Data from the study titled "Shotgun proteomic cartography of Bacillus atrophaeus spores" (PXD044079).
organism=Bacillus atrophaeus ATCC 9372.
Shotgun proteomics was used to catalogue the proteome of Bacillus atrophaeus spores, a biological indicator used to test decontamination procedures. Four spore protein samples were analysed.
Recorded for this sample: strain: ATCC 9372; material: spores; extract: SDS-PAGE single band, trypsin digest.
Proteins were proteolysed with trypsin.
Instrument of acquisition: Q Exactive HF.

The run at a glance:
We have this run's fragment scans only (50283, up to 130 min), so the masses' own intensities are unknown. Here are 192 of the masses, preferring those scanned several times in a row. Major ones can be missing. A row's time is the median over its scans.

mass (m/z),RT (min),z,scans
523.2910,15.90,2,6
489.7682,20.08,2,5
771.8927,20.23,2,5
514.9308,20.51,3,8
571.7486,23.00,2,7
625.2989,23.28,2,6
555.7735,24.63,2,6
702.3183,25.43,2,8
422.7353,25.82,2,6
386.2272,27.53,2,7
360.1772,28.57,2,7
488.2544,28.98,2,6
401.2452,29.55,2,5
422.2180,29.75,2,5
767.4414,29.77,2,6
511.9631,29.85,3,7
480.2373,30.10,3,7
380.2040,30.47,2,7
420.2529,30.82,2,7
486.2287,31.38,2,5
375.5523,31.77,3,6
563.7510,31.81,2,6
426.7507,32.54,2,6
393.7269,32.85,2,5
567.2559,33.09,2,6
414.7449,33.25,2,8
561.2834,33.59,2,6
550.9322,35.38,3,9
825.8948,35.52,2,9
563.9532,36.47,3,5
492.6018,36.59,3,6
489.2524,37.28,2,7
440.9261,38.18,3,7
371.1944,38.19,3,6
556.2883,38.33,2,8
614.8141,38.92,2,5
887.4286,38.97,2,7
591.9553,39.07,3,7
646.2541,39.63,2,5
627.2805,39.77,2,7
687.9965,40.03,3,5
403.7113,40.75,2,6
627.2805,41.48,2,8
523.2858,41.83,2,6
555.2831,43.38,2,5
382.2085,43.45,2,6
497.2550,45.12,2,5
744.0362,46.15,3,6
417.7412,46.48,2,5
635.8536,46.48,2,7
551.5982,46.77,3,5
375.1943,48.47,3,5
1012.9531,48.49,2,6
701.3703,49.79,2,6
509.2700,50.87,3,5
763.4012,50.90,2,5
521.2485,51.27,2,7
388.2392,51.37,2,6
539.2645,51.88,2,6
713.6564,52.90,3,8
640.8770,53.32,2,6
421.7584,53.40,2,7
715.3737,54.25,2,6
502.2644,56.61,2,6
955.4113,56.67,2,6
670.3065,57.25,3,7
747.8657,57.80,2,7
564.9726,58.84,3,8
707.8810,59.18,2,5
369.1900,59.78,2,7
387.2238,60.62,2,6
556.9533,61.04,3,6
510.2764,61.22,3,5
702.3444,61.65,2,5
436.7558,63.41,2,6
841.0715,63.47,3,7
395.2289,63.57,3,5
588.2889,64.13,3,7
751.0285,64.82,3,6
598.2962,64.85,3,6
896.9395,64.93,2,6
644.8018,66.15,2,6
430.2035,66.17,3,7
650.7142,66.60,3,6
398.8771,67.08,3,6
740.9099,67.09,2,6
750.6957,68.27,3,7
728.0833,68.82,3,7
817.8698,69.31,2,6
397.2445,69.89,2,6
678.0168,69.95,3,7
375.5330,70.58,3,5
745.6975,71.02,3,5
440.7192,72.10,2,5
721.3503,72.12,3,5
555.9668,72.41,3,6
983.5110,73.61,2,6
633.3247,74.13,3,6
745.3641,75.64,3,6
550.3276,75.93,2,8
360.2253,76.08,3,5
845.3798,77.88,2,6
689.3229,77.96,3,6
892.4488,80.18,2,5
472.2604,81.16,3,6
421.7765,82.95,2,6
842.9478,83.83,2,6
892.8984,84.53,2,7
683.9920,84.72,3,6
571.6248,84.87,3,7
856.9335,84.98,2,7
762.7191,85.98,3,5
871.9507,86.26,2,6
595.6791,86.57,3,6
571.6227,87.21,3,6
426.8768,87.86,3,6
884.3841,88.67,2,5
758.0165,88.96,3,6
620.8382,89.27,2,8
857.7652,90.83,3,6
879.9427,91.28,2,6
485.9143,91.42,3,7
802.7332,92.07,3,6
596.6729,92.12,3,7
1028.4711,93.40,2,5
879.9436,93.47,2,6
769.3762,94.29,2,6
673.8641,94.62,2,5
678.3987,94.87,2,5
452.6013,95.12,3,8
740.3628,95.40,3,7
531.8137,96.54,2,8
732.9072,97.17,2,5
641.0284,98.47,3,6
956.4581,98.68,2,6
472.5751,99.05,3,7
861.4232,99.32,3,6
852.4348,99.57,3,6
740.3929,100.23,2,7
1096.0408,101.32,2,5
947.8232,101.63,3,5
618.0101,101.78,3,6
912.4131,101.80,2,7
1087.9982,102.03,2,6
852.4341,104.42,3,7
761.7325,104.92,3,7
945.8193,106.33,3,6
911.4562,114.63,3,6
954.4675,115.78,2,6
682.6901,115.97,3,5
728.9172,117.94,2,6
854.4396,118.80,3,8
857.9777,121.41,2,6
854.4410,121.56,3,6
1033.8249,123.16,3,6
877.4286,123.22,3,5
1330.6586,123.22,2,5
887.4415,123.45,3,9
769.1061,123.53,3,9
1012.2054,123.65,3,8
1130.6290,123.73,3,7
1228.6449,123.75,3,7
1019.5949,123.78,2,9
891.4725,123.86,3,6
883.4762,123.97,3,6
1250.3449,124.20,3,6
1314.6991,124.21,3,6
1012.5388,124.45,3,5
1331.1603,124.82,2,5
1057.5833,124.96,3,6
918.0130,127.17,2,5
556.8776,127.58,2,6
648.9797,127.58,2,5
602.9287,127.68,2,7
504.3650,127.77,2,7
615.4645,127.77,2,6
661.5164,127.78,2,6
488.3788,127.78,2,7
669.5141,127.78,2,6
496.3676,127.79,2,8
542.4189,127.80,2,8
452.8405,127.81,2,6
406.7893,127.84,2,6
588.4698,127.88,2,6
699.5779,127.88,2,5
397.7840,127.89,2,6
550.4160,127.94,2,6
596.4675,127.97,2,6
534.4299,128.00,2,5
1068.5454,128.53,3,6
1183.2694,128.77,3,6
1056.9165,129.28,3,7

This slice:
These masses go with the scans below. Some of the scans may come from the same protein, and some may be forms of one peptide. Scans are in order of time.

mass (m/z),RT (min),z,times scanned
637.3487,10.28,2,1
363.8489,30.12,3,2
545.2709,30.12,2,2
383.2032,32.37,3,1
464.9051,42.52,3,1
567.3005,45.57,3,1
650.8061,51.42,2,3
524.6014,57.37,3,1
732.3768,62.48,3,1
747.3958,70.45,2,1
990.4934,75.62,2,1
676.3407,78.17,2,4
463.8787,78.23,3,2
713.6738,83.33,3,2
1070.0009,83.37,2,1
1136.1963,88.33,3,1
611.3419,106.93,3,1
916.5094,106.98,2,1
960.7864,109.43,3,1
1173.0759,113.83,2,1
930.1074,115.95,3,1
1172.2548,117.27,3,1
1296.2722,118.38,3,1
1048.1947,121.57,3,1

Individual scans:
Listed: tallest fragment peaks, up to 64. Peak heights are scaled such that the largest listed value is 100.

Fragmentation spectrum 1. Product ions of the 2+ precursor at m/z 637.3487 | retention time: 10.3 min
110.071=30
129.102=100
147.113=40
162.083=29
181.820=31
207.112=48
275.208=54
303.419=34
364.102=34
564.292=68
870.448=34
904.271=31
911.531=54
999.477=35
Labelled peaks:
147.11 y1 +K
275.21 y2 +K
911.53 y7
870.45 b7
564.29 b9^2 +EK
129.10 y1-H2O
207.11 a2
110.07 imm H
Candidate sequences:
#1 SFQHKEIEKK [90%]

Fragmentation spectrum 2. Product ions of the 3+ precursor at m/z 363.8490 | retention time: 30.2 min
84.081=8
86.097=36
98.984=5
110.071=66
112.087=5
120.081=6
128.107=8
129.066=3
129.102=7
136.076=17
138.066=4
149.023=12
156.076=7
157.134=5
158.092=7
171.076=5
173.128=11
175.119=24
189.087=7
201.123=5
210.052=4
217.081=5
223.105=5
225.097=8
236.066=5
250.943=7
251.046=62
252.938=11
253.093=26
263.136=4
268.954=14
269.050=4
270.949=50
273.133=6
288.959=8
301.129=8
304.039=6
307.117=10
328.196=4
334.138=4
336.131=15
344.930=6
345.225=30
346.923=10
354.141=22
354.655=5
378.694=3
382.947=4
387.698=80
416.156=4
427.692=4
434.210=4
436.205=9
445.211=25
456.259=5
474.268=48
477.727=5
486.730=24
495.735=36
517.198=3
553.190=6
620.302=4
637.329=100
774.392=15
Labelled peaks:
175.12 y1 +R
345.23 y3 +GL
474.27 y4 +E
637.33 y5 +Y
774.39 y6 +H
387.70 y6^2
445.21 y7^2 +D
495.74 y8^2 +T
201.12 b2 +VT
158.09 y1-NH3
328.20 y3-NH3
456.26 y4-H2O
620.30 y5-NH3
378.69 y6-H2O^2
436.21 y7-H2O^2
486.73 y8-H2O^2
173.13 a2
189.09 internal-TD-CO
217.08 internal-TD
225.10 internal-DH-CO
253.09 internal-DH
273.13 internal-HY-CO
301.13 internal-HY
336.13 internal-TDH-H2O
354.14 internal-TDH
416.16 internal-DHY
86.10 imm L/I
110.07 imm H
112.09 imm R-NH3
136.08 imm Y
Candidate sequences:
#1 VTDHYEGLR [99%]

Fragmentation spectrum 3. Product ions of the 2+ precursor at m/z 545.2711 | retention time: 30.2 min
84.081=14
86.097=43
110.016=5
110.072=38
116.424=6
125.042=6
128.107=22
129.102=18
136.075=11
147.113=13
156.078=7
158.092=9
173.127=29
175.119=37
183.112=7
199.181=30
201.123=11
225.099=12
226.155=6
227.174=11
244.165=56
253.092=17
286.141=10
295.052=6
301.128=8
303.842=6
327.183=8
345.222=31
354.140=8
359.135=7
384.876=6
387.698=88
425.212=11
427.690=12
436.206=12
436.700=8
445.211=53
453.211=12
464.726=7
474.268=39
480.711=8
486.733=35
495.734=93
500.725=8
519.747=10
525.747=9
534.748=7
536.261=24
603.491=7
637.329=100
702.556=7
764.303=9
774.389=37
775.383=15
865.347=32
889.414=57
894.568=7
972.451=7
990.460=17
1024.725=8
The same neutral mass as scan 2, at another charge and at about the same time. Shared peaks include scan 2's y1, y3, y4, y5, y6, y6^2, y7^2 and y8^2.
Labelled peaks:
175.12 y1 +R
345.22 y3 +GL
474.27 y4 +E
637.33 y5 +Y
774.39 y6 +H
387.70 y6^2
889.41 y7 +D
445.21 y7^2
990.46 y8 +T
495.73 y8^2
201.12 b2 +VT
453.21 b4 +DH
158.09 y1-NH3
436.21 y7-H2O^2
436.70 y7-NH3^2
972.45 y8-H2O
486.73 y8-H2O^2
183.11 b2-H2O
173.13 a2
425.21 a4
536.26 p-H2O^2
225.10 internal-DH-CO
253.09 internal-DH
301.13 internal-HY
354.14 internal-TDH
86.10 imm L/I
110.07 imm H
136.08 imm Y
Candidate sequences:
#1 VTDHYEGLR [99%]

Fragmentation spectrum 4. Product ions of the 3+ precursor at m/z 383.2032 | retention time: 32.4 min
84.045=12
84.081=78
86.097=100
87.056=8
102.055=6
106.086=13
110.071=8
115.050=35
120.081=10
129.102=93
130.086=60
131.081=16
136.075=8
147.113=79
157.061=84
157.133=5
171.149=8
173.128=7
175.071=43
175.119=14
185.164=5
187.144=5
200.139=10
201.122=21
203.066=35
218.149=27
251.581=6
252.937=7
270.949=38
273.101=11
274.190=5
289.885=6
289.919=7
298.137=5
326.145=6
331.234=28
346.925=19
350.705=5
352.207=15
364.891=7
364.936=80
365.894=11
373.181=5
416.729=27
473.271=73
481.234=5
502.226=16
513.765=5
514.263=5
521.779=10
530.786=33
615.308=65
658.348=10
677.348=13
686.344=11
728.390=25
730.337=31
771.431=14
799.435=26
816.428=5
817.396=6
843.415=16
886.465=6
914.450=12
Labelled peaks:
147.11 y1 +K
218.15 y2 +A
331.23 y3 +L
352.21 y6^2 +RTD
416.73 y7^2 +E
473.27 y8^2 +L
530.79 y9^2 +D
203.07 b2 +SD
129.10 y1-H2O
130.09 y1-NH3
200.14 y2-H2O
201.12 y2-NH3
521.78 y9-H2O^2
298.14 b3-H2O
175.07 a2
373.18 internal-RTD
502.23 internal-ERTD
514.26 internal-DLER
84.05 imm E-H2O
84.08 imm K-NH3
86.10 imm L/I
102.06 imm E
Candidate sequences:
#1 SDLERTDLAK [99%]

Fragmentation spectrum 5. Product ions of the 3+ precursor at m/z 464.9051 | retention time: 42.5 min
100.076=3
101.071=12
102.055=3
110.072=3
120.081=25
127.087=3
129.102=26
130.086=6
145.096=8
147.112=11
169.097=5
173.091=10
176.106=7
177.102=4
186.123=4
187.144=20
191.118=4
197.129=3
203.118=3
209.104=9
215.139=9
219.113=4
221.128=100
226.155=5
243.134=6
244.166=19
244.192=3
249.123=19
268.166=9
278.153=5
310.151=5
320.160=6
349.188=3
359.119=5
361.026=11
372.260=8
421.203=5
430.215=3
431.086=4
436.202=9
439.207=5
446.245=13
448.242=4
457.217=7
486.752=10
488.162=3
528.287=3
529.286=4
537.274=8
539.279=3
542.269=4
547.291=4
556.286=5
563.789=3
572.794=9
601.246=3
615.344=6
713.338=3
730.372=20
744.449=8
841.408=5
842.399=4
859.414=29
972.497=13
Labelled peaks:
147.11 y1 +K
244.17 y2 +P
372.26 y3 +K
615.34 y5 +NE
730.37 y6 +D
859.41 y7 +E
430.22 y7^2
972.50 y8 +L
486.75 y8^2
537.27 y9^2 +T
572.79 y10^2 +A
249.12 b2 +TF
320.16 b3 +A
421.20 b4 +T
129.10 y1-H2O
130.09 y1-NH3
226.16 y2-H2O
713.34 y6-NH3
841.41 y7-H2O
563.79 y10-H2O^2
221.13 a2
145.10 internal-AT-CO
173.09 internal-AT
187.14 internal-TL-CO
191.12 internal-FA-CO
197.13 internal-TL-H2O
215.14 internal-TL
219.11 internal-FA
243.13 internal-LE
359.12 internal-EDN
488.16 internal-EDNE
102.06 imm E
120.08 imm F
Candidate sequences:
#1 TFATLEDNEKPK [99%]
Further peaks fit a co-eluting peptide: AHTFVTGQTPAMK (3+, m/z 463.57): b2 209.10, y2 278.15, b3 310.15, y3 349.19, y4 446.25, b4 457.22, y5 547.29, b5 556.29

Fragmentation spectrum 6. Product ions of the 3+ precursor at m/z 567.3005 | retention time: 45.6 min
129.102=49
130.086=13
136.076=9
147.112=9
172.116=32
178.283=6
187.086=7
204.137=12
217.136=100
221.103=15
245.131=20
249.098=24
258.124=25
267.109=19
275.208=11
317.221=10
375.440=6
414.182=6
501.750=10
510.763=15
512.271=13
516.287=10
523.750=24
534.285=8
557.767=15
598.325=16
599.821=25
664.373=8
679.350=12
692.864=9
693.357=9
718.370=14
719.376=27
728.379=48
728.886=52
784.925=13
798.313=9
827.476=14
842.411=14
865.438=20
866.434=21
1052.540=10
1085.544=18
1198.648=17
Labelled peaks:
147.11 y1 +K
275.21 y2 +K
598.33 y5 +HGE
827.48 y7 +TK
1085.54 y9 +EE
1198.65 y10 +L
599.82 y10^2
692.86 y11^2 +W
728.38 y12^2 +A
784.93 y13^2 +I
245.13 b2 +MI
129.10 y1-H2O
130.09 y1-NH3
534.29 y9-H2O^2
719.38 y12-H2O^2
217.14 a2
258.12 internal-AW
728.89 y12^2 isotope
Candidate sequences:
#1 MIAWLEETKHGEKK [99%]

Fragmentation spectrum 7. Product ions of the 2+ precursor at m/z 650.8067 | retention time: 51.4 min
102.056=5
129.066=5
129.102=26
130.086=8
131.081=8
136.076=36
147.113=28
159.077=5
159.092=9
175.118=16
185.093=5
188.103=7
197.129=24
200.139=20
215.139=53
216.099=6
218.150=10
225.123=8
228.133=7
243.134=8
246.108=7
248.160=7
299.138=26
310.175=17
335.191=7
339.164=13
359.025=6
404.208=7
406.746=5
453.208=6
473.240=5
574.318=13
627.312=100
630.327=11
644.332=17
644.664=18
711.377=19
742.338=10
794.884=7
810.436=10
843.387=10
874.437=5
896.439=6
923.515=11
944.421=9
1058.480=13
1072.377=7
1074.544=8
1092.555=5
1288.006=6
Labelled peaks:
147.11 y1 +K
310.18 y2 +Y
473.24 y3 +Y
627.31 y5 +PG
742.34 y6 +D
843.39 y7 +T
944.42 y8 +T
1058.48 y9 +N
243.13 b2 +EI
129.10 y1-H2O
130.09 y1-NH3
225.12 b2-H2O
339.16 b3-H2O
102.06 a1
215.14 a2
188.10 internal-NT-CO
200.14 internal-IN-CO
216.10 internal-NT
228.13 internal-IN
136.08 imm Y
Candidate sequences:
#1 EINTTDPGYYK [99%]

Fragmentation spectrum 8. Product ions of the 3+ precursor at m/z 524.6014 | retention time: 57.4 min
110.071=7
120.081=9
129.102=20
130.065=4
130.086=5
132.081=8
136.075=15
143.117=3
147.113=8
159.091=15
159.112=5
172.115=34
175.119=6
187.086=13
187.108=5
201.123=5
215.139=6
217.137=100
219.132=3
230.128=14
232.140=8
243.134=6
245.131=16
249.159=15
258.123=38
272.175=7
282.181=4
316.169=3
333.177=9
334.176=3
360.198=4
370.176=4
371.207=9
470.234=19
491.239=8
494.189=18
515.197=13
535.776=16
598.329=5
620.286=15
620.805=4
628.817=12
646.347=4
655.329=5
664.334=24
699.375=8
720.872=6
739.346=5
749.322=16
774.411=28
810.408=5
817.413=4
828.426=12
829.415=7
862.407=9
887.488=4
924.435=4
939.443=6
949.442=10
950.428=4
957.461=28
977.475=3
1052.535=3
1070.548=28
Compared with scan 6, the neutral mass is about 128.10 Da lighter. Shared peaks include scan 6's b2 and y1. Shifted by that mass, divided by the ion's charge: scan 6's y5 to 470.23 (y4 here), y7 to 699.38 (y6 here), y9 to 957.46 (y8 here), y10 to 1070.55 (y9 here), y10^2 to 535.78 (y9^2 here).
Labelled peaks:
147.11 y1 +K
333.18 y3 +GE
470.23 y4 +H
598.33 y5 +K
699.38 y6 +T
828.43 y7 +E
957.46 y8 +E
1070.55 y9 +L
535.78 y9^2
628.82 y10^2 +W
664.33 y11^2 +A
720.87 y12^2 +I
245.13 b2 +MI
316.17 b3 +A
129.10 y1-H2O
130.09 y1-NH3
810.41 y7-H2O
939.44 y8-H2O
1052.54 y9-H2O
655.33 y11-H2O^2
217.14 a2
215.14 internal-LE-CO
230.13 internal-AW-CO
243.13 internal-LE
258.12 internal-AW
371.21 internal-IAW
110.07 imm H
159.09 imm W
Candidate sequences:
#1 MIAWLEETKHGEK [99%]

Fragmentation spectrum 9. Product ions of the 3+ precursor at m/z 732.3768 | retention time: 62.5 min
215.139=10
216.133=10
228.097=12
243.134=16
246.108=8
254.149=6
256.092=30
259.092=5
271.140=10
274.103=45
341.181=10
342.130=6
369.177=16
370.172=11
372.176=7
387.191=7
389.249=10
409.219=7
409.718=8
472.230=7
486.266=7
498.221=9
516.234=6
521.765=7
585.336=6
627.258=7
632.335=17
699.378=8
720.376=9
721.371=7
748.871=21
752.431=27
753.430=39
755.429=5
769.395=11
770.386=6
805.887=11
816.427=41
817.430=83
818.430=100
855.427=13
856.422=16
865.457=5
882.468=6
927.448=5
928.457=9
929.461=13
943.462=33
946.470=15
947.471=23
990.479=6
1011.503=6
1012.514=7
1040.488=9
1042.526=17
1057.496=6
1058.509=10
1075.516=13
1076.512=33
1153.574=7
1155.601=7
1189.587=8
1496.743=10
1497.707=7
Labelled peaks:
389.25 y3 +TLR
632.34 y6 +GAD
769.40 y7 +H
856.42 y8 +S
943.46 y9 +S
472.23 y9^2
1042.53 y10 +V
521.77 y10^2
1155.60 y11 +I
1496.74 y14 +PDE
748.87 y14^2
805.89 y15^2 +N
855.43 y16^2 +V
990.48 y19^2 +GNV
216.13 b2 +SK
486.27 b5 +GNV
585.34 b6 +V
699.38 b7 +N
1040.49 b10 +PDE
1153.57 b11 +I
370.17 b4-NH3
341.18 b7-H2O^2
271.14 internal-GNV
342.13 internal-PDE
Candidate sequences:
#1 SKGNVVNPDEIVSSHGADTLR [99%]

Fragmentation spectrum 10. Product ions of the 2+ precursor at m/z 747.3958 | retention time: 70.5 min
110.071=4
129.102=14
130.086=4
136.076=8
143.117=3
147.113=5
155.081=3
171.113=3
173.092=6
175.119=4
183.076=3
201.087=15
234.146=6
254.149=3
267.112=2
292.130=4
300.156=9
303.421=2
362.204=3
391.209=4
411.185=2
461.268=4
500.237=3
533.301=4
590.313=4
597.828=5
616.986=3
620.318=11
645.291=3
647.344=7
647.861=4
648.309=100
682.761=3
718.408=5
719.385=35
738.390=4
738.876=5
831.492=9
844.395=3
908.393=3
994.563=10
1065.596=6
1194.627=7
Labelled peaks:
147.11 y1 +K
234.15 y2 +S
362.20 y3 +Q
461.27 y4 +V
590.31 y5 +E
718.41 y6 +K
831.49 y7 +I
994.56 y8 +Y
1065.60 y9 +A
533.30 y9^2
1194.63 y10 +E
597.83 y10^2
647.34 y11^2 +V
201.09 b2 +EA
300.16 b3 +V
500.24 b5 +EA
129.10 y1-H2O
130.09 y1-NH3
183.08 b2-H2O
411.19 b4-H2O
645.29 b6-H2O
173.09 a2
738.39 p-H2O^2
738.88 p-NH3^2
136.08 imm Y
Candidate sequences:
#1 EAVEAYIKEVQSK [99%]

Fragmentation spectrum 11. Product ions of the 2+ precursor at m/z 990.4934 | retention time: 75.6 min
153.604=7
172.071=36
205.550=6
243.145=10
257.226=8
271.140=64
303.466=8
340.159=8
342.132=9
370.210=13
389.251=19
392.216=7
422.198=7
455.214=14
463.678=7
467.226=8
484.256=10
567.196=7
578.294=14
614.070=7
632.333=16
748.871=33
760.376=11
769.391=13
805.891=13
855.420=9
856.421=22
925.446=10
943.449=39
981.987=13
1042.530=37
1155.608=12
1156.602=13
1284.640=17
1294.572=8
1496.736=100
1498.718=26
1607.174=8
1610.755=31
Compared with scan 9, this peptide measures about 215.14 Da lighter. Recurring here: that scan's y8, y9, y10, y11, y14, y14^2, y15^2 and y16^2.
Labelled peaks:
389.25 y3 +TLR
632.33 y6 +GAD
769.39 y7 +H
856.42 y8 +S
943.45 y9 +S
1042.53 y10 +V
1155.61 y11 +I
1284.64 y12 +E
1496.74 y14 +PD
748.87 y14^2
1610.76 y15 +N
805.89 y15^2
855.42 y16^2 +V
172.07 b2 +GN
271.14 b3 +V
370.21 b4 +V
484.26 b5 +N
925.45 y9-H2O
467.23 b5-NH3
243.15 a3
981.99 p-NH3^2
455.21 internal-PDEI
1156.60 y11 isotope
Candidate sequences:
#1 GNVVNPDEIVSSHGADTLR [99%]

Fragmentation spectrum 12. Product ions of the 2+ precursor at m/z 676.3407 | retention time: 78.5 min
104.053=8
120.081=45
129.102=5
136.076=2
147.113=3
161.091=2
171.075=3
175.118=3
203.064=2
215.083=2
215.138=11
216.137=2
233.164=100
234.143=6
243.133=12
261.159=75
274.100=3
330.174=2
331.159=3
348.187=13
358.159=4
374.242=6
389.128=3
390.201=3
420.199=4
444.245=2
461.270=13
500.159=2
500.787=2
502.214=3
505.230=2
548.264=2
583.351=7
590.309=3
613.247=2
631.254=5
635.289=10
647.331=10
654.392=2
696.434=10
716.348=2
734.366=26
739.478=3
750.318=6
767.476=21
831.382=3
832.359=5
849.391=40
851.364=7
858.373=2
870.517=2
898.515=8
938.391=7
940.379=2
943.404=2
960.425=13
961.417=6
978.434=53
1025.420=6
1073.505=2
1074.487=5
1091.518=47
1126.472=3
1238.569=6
Labelled peaks:
147.11 y1 +K
234.14 y2 +S
348.19 y3 +N
461.27 y4 +L
590.31 y5 +E
647.33 y6 +G
734.37 y7 +S
849.39 y8 +D
978.43 y9 +E
1091.52 y10 +I
261.16 b2 +LF
374.24 b3 +I
129.10 y1-H2O
330.17 y3-H2O
331.16 y3-NH3
444.25 y4-NH3
716.35 y7-H2O
831.38 y8-H2O
832.36 y8-NH3
960.43 y9-H2O
1073.51 y10-H2O
1074.49 y10-NH3
233.16 a2
203.06 internal-DS
215.14 internal-IE-CO
243.13 internal-IE
274.10 internal-SGE
358.16 internal-IED
389.13 internal-EDSG
390.20 internal-FIE
505.23 internal-FIED
120.08 imm F
Candidate sequences:
#1 LFIEDSGELNSK [99%]

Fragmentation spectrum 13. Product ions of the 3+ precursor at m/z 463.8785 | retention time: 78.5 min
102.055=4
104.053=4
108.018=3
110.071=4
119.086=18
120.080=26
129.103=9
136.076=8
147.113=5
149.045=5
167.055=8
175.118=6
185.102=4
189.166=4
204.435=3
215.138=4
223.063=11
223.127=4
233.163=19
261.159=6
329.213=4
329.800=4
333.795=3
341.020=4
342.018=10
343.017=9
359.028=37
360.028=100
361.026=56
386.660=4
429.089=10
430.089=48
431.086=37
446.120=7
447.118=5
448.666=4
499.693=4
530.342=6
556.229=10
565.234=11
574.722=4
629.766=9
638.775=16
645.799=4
Labelled peaks: -
Candidate sequences: unassigned

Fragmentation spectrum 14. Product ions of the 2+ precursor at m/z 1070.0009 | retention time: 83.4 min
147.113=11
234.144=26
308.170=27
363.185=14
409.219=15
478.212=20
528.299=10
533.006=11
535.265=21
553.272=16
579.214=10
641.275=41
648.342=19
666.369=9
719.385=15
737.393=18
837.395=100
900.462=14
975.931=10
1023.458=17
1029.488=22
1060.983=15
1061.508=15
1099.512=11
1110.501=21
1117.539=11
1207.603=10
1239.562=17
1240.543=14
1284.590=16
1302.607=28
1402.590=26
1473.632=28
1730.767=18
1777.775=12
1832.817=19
Labelled peaks:
147.11 y1 +K
234.14 y2 +S
363.19 y3 +E
478.21 y4 +D
641.28 y5 +Y
837.40 y7 +PV
1023.46 y8 +W
1110.50 y9 +S
1239.56 y10 +E
1402.59 y11 +Y
1473.63 y12 +A
1730.77 y15 +GSI
308.17 b3 +LGH
409.22 b4 +T
553.27 b6 +GS
737.39 b8 +IA
900.46 b9 +Y
1029.49 b10 +E
1302.61 b12 +SW
975.93 y17-H2O^2
535.27 b6-H2O
648.34 b7-H2O
719.39 b8-H2O
1284.59 b12-H2O
1060.98 p-H2O^2
1061.51 p-NH3^2
Candidate sequences:
#1 LGHTGSIAYESWPVYDESK [99%]

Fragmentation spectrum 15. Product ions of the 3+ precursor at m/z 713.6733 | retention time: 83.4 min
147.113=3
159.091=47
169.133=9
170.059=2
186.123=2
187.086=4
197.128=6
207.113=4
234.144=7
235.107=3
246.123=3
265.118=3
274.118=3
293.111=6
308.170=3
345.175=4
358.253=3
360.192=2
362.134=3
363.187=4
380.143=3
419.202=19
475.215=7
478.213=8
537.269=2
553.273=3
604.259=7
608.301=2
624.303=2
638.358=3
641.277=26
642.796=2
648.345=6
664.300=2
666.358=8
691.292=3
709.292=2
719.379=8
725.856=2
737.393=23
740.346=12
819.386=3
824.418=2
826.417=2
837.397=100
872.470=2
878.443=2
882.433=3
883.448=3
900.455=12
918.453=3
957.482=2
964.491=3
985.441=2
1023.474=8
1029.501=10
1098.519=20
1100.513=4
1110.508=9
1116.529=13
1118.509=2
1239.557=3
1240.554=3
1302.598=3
The same neutral mass as scan 14, at another charge and at about the same time. The peaks in common include that scan's y2, y3, y4, y5, y7, y8, y9 and y10.
Labelled peaks:
147.11 y1 +K
234.14 y2 +S
363.19 y3 +E
478.21 y4 +D
641.28 y5 +Y
740.35 y6 +V
837.40 y7 +P
419.20 y7^2
1023.47 y8 +W
1110.51 y9 +S
1239.56 y10 +E
308.17 b3 +LGH
553.27 b6 +TGS
666.36 b7 +I
737.39 b8 +A
900.46 b9 +Y
1029.50 b10 +E
1116.53 b11 +S
1302.60 b12 +W
345.18 y3-H2O
819.39 y7-H2O
648.35 b7-H2O
719.38 b8-H2O
360.19 b8-H2O^2
1098.52 b11-H2O
642.80 b12-H2O^2
638.36 a7
169.13 internal-PV-CO
197.13 internal-PV
207.11 internal-AY-CO
235.11 internal-AY
246.12 internal-SW-CO
265.12 internal-YE-CO
274.12 internal-SW
293.11 internal-YE
362.13 internal-YES-H2O
380.14 internal-YES
475.22 internal-PVYD
604.26 internal-PVYDE
691.29 internal-PVYDES
159.09 imm W
1240.55 y10 isotope
Candidate sequences:
#1 LGHTGSIAYESWPVYDESK [99%]

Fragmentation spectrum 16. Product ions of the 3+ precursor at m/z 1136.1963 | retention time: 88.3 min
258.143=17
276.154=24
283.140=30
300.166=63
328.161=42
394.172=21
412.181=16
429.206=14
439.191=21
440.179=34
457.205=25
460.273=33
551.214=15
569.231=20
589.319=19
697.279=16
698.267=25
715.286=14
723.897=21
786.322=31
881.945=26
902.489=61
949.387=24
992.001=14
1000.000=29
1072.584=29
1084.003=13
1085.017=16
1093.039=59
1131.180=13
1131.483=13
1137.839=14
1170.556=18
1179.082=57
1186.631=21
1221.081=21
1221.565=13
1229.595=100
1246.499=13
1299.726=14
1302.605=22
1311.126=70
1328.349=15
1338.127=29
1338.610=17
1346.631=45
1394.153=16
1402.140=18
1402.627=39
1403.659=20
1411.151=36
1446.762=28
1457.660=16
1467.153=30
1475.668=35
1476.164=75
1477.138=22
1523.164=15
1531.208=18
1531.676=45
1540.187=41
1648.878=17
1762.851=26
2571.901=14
Labelled peaks:
276.15 y2 +EK
460.27 y4 +AI
589.32 y5 +E
902.49 y8 +GKQ
1072.58 y10 +GL
1186.63 y11 +N
1299.73 y12 +L
1446.76 y13 +F
723.90 y13^2
1648.88 y15 +SD
881.95 y16^2 +N
1000.00 y18^2 +HV
1093.04 y20^2 +GE
1179.08 y22^2 +GD
1229.60 y23^2 +T
1311.13 y24^2 +Y
1346.63 y25^2 +A
1411.15 y26^2 +E
1475.67 y27^2 +E
1540.19 y28^2 +E
328.16 b4
457.21 b5 +E
715.29 b7 +EE
786.32 b8 +A
949.39 b9 +Y
258.14 y2-H2O
1170.56 y22-NH3^2
1221.08 y23-NH3^2
1302.61 y24-NH3^2
1338.13 y25-NH3^2
1402.14 y26-H2O^2
1402.63 y26-NH3^2
1467.15 y27-NH3^2
1531.21 y28-H2O^2
1531.68 y28-NH3^2
439.19 b5-H2O
440.18 b5-NH3
569.23 b6-NH3
697.28 b7-H2O
698.27 b7-NH3
300.17 a4
429.21 a5
1476.16 y27^2 isotope
Candidate sequences:
#1 GGNVEEEAYTGDGEHVNSDFLNGLGKQEAIEK [99%]

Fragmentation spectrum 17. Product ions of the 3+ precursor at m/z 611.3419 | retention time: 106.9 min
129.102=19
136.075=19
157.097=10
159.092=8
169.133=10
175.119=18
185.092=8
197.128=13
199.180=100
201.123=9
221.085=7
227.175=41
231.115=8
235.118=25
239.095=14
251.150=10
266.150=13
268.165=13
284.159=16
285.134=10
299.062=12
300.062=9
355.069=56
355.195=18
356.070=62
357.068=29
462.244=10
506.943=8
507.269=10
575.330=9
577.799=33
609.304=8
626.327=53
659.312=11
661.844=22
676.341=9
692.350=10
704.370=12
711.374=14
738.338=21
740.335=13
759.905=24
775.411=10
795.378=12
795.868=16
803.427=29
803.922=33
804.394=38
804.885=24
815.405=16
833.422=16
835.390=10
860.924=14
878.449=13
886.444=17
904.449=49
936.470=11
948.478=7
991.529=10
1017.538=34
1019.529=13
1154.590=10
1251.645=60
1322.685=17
Labelled peaks:
175.12 y1 +R
462.24 y3 +WT
575.33 y4 +L
704.37 y5 +E
904.45 y7 +AE
1017.54 y8 +L
1154.59 y9 +H
577.80 y9^2
1251.65 y10 +P
626.33 y10^2
1322.69 y11 +A
661.84 y11^2
711.37 y12^2 +V
759.91 y13^2 +P
803.43 y14^2 +S
227.18 b2 +LL
815.41 y6-H2O
886.44 y7-H2O
199.18 a2
157.10 internal-SP-CO
169.13 internal-PV-CO
185.09 internal-SP
197.13 internal-PV
201.12 internal-LS
235.12 internal-PH
251.15 internal-HL
266.15 internal-SPV-H2O
268.17 internal-PVA
284.16 internal-SPV
355.20 internal-SPVA
159.09 imm W
803.92 y14^2 isotope
Candidate sequences:
#1 LLSPVAPHLAEELWTR [99%]
Further peaks fit a co-eluting peptide: DGSLHVEPIAGVYWYK (3+, m/z 611.98): y4 659.31, b7 738.34, b8 835.39, b9 948.48

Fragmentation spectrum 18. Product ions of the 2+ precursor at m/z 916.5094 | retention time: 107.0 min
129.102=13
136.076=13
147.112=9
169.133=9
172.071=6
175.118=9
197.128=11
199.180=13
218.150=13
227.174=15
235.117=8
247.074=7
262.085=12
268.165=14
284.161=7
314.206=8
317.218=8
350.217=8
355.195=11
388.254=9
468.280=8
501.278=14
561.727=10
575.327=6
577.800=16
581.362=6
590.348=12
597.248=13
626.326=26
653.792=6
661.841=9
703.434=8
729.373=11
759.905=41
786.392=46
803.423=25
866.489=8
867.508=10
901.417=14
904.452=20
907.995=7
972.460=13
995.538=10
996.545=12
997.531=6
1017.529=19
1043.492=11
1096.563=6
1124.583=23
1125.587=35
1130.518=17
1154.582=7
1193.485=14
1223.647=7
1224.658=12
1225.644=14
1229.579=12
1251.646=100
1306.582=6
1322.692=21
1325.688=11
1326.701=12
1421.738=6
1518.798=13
The same neutral mass as scan 17, in a different charge state and at about the same time. Shared peaks include scan 17's y9, y9^2, y10, y10^2, y11, y11^2, y13^2 and y14^2.
Labelled peaks:
175.12 y1 +R
575.33 y4 +LWT
904.45 y7 +AEE
1017.53 y8 +L
1154.58 y9 +H
577.80 y9^2
1251.65 y10 +P
626.33 y10^2
1322.69 y11 +A
661.84 y11^2
1421.74 y12 +V
1518.80 y13 +P
759.91 y13^2
803.42 y14^2 +S
227.17 b2 +LL
314.21 b3 +S
581.36 b6 +PVA
199.18 a2
908.00 p-NH3^2
169.13 internal-PV-CO
197.13 internal-PV
235.12 internal-PH
268.17 internal-PVA
284.16 internal-SPV
355.20 internal-SPVA
Candidate sequences:
#1 LLSPVAPHLAEELWTR [99%]
Further peaks fit a co-eluting peptide: MDNGSTVEEYITTAVAK (2+, m/z 914.94): y1 147.11, y2 218.15, b2 247.07, y3 317.22, y4 388.25, y6 590.35, y7 703.43, y8 866.49, y9 995.54, y10 1124.58, y11 1223.65

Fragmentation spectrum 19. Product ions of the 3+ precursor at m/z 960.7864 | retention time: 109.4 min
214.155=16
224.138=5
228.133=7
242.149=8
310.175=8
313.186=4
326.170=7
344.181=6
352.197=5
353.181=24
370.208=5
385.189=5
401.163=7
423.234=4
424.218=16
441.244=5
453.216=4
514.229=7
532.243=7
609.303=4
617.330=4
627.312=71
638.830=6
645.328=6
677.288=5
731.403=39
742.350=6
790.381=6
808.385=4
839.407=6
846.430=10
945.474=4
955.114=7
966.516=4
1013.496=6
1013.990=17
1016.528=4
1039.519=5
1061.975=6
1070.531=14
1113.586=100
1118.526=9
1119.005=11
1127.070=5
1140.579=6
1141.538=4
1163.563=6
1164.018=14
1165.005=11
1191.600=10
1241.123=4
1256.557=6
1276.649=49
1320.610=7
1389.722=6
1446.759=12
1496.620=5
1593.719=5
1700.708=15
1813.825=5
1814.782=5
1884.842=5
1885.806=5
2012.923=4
Relative to scan 7, the neutral mass is about 1579.74 Da heavier. The peaks in common include that scan's y2, y5 and y6.
Labelled peaks:
310.18 y2 +YK
627.31 y5 +PGY
742.35 y6 +D
1061.98 y17^2
1164.02 y19^2 +GF
242.15 b2 +QI
370.21 b3 +Q
441.24 b4 +A
224.14 b2-H2O
352.20 b3-H2O
353.18 b3-NH3
423.23 b4-H2O
424.22 b4-NH3
1118.53 b19-H2O^2
1119.01 b19-NH3^2
214.16 a2
955.11 p-NH3^3
313.19 internal-IQA
Candidate sequences:
#1 QIQALGFSYDWDREINTTDPGYYK [90%]

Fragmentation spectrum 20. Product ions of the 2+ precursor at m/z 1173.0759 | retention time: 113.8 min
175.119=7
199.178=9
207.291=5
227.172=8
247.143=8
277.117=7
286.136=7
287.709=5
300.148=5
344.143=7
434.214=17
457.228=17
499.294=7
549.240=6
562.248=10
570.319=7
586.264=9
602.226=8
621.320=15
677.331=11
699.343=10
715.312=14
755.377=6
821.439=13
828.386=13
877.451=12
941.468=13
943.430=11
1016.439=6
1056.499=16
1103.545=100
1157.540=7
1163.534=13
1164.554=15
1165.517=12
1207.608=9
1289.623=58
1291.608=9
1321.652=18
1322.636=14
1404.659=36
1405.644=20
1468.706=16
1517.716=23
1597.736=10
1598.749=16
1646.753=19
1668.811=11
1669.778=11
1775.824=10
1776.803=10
Labelled peaks:
175.12 y1 +R
434.21 y3 +MQ
549.24 y4 +D
677.33 y5 +K
877.45 y7 +SI
1103.55 y9 +PE
1289.62 y10 +W
1404.66 y11 +D
1517.72 y12 +L
1646.75 y13 +E
1775.82 y14 +E
227.17 b2 +LL
457.23 b4 +DD
570.32 b5 +L
699.34 b6 +E
828.39 b7 +E
941.47 b8 +L
1056.50 b9 +D
1468.71 b12 +WPE
1668.81 b14 +SI
1321.65 b11-H2O
199.18 a2
1164.55 p-NH3^2
344.14 internal-LDD
Candidate sequences:
#1 LLDDLEELDWPESIKDMQR [99%]

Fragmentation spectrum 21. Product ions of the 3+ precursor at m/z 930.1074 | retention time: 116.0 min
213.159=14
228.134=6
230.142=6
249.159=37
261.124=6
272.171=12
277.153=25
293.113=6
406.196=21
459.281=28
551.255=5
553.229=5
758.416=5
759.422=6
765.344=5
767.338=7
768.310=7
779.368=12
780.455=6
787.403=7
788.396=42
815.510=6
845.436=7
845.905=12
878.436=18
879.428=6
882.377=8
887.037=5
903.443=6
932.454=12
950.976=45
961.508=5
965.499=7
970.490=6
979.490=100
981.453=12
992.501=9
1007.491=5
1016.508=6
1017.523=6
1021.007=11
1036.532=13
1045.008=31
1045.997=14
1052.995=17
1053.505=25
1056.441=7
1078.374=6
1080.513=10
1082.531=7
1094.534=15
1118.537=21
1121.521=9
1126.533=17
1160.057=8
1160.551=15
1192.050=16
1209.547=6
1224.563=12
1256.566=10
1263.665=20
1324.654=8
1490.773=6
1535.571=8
Labelled peaks:
459.28 y4
230.14 y4^2
788.40 y15^2
845.91 y16^2 +D
950.98 y18^2 +PL
979.49 y19^2 +G
1045.01 y20^2 +M
1118.54 y21^2 +F
1192.05 y22^2 +M[+15.9949]
1256.57 y23^2 +E
277.15 b2 +LY
406.20 b3 +E
553.23 b4 +M[+15.9949]
970.49 y19-H2O^2
1160.06 y22-CH4SO^2
767.34 b6-CH4SO
249.16 a2
293.11 internal-YE
1160.55 y22-CH4SO^2 isotope
Candidate sequences:
#1 LYEM[+15.9949]FMGPLDASIAWSESGLDGARR [85%]

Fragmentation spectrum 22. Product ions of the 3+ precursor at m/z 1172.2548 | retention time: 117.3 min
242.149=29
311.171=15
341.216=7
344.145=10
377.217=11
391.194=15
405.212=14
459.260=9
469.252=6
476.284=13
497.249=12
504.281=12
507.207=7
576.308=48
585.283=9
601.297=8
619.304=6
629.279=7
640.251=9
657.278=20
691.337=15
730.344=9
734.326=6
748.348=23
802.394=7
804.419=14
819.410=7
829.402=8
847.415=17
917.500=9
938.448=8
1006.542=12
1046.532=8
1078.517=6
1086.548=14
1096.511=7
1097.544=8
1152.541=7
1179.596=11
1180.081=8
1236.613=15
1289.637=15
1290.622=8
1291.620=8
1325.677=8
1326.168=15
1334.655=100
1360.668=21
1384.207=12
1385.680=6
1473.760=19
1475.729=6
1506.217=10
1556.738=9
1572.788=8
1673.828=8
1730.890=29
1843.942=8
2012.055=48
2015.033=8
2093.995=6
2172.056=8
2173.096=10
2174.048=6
Labelled peaks:
391.19 y3 +SER
576.31 y5 +GK
691.34 y6 +D
804.42 y7 +I
917.50 y8 +I
459.26 y8^2
1046.53 y9 +E
1289.64 y11 +NE
1360.67 y12 +A
1473.76 y13 +L
1730.89 y16 +GTV
1843.94 y17 +L
2012.06 y19 +PA
1006.54 y19^2
2172.06 y20 +C[+57.0215]
1086.55 y20^2
1179.60 y21^2 +W
1236.61 y22^2 +N
1334.66 y24^2 +PV
1384.21 y25^2 +V
1506.22 y27^2 +DE
242.15 b3 +GLA
405.21 b4 +Y
504.28 b5 +V
619.30 b6 +D
748.35 b7 +E
847.42 b8 +V
1326.17 y24-NH3^2
601.30 b6-H2O
730.34 b7-H2O
829.40 b8-H2O
377.22 a4
476.28 a5
311.17 internal-PVN
344.15 internal-VDE
497.25 internal-PVNW
507.21 internal-YVDE
657.28 internal-PVNWC[+57.0215]
Candidate sequences:
#1 GLAYVDEVPVNWC[+57.0215]PALGTVLANEEIIDGKSER [99%]

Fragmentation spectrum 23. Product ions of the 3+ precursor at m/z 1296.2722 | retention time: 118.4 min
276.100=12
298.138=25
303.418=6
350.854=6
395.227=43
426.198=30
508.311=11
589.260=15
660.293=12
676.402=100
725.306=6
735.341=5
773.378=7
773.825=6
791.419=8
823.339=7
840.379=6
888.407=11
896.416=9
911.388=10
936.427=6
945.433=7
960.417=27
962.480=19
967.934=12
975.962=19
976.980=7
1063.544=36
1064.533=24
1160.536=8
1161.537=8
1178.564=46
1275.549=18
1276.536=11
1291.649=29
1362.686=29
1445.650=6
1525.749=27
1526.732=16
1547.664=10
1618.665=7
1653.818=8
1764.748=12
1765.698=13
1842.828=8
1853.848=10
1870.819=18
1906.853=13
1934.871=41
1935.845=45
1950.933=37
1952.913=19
Labelled peaks:
395.23 y3 +FTK
508.31 y4 +I
676.40 y6 +PA
791.42 y7 +D
1063.54 y10 +TGN
1178.56 y11 +D
1291.65 y12 +L
1362.69 y13 +A
1525.75 y14 +Y
1653.82 y15 +Q
1950.93 y18 +PAE
975.96 y18^2
276.10 b2 +M[+15.9949]Q
960.42 b8
773.83 b13^2
1764.75 b15 +AF
911.39 b16^2 +G
1934.87 b17 +L
967.93 b17^2
1161.54 y11-NH3
1906.85 a17
298.14 internal-PAE
426.20 internal-PAEQ
589.26 internal-PAEQY
660.29 internal-PAEQYA
Candidate sequences:
#1 M[+15.9949]QGYDVLHPMGWDAFGLPAEQYALDTGNDPAIFTK via the M+2 peak [98%]

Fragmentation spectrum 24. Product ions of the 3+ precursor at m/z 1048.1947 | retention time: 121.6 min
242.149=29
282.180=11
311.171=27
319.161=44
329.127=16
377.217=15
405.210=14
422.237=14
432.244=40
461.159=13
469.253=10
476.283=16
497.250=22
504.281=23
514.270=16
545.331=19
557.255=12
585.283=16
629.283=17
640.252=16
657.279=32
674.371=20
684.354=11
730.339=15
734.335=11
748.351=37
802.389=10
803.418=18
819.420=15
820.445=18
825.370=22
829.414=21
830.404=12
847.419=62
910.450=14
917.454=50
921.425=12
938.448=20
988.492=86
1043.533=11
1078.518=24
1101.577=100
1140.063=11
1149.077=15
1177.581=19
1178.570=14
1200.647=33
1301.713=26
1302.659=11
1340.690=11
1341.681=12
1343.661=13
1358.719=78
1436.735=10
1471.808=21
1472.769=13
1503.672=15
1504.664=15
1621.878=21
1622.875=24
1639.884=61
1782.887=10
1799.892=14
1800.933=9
Relative to scan 22, the neutral mass is about 372.18 Da lighter. Recurring here: that scan's b3, b4, b5, b7 and b8. Shifted by that mass: scan 22's y6 to 319.16 (y3 here), y7 to 432.24 (y4 here), y8 to 545.33 (y5 here), y11 to 917.45 (y8 here), y12 to 988.49 (y9 here).
Labelled peaks:
319.16 y3 +DGK
432.24 y4 +I
545.33 y5 +I
674.37 y6 +E
803.42 y7 +E
917.45 y8 +N
988.49 y9 +A
1101.58 y10 +L
1200.65 y11 +V
1358.72 y13 +GT
1471.81 y14 +L
1639.88 y16 +PA
820.45 y16^2
242.15 b3 +GLA
405.21 b4 +Y
504.28 b5 +V
748.35 b7 +DE
847.42 b8 +V
1043.53 b10 +PV
1343.66 b12 +NW
1503.67 b13 +C[+57.0215]
1340.69 y13-H2O
1341.68 y13-NH3
1621.88 y16-H2O
1622.88 y16-NH3
1782.89 y17-NH3
1140.06 y21-NH3^2
730.34 b7-H2O
829.41 b8-H2O
377.22 a4
476.28 a5
819.42 a8
282.18 internal-PAL
311.17 internal-PVN
329.13 internal-C[+57.0215]PA
461.16 internal-NWC[+57.0215]
497.25 internal-PVNW
657.28 internal-PVNWC[+57.0215]
1504.66 b13 isotope
Candidate sequences:
#1 GLAYVDEVPVNWC[+57.0215]PALGTVLANEEIIDGK [99%]

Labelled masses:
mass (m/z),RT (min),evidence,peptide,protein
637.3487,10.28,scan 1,SFQHKEIEKK,leuS
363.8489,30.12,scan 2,VTDHYEGLR,leuS
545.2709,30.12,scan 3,VTDHYEGLR,leuS
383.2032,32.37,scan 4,SDLERTDLAK,leuS
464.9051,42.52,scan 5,TFATLEDNEKPK,leuS
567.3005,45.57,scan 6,MIAWLEETKHGEKK,leuS
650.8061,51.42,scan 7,EINTTDPGYYK,leuS
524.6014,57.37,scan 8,MIAWLEETKHGEK,leuS
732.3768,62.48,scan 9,SKGNVVNPDEIVSSHGADTLR,leuS
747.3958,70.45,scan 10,EAVEAYIKEVQSK,leuS
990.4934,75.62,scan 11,GNVVNPDEIVSSHGADTLR,leuS
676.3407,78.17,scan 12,LFIEDSGELNSK,leuS
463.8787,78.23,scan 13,unlabelled,-
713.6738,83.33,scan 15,LGHTGSIAYESWPVYDESK,leuS
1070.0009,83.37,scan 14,LGHTGSIAYESWPVYDESK,leuS
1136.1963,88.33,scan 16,GGNVEEEAYTGDGEHVNSDFLNGLGKQEAIEK,leuS
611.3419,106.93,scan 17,LLSPVAPHLAEELWTR,leuS
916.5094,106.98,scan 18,LLSPVAPHLAEELWTR,leuS
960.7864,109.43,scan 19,QIQALGFSYDWDREINTTDPGYYK,leuS
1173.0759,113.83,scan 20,LLDDLEELDWPESIKDMQR,leuS
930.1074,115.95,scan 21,LYEM[+15.9949]FMGPLDASIAWSESGLDGARR,leuS
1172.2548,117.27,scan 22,GLAYVDEVPVNWC[+57.0215]PALGTVLANEEIIDGKSER,leuS
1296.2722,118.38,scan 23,M[+15.9949]QGYDVLHPMGWDAFGLPAEQYALDTGNDPAIFTK via the M+2 peak,leuS
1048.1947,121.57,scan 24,GLAYVDEVPVNWC[+57.0215]PALGTVLANEEIIDGK,leuS

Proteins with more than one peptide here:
- Scans 1, 2, 3, 4, 5, 6, 7, 8, 9, 10, 11, 12, 14, 15, 16, 17, 18, 19, 20, 21, 22, 23 and 24: 20 peptides of Leucine--tRNA ligase (leuS, A0ABM5M0D6). These scans cover residues 2-11, 21-32, 67-101, 110-133, 146-177, 201-219, 276-298, 362-407, 580-625, 633-644, 664-672 and 704-738 of its 804 residues.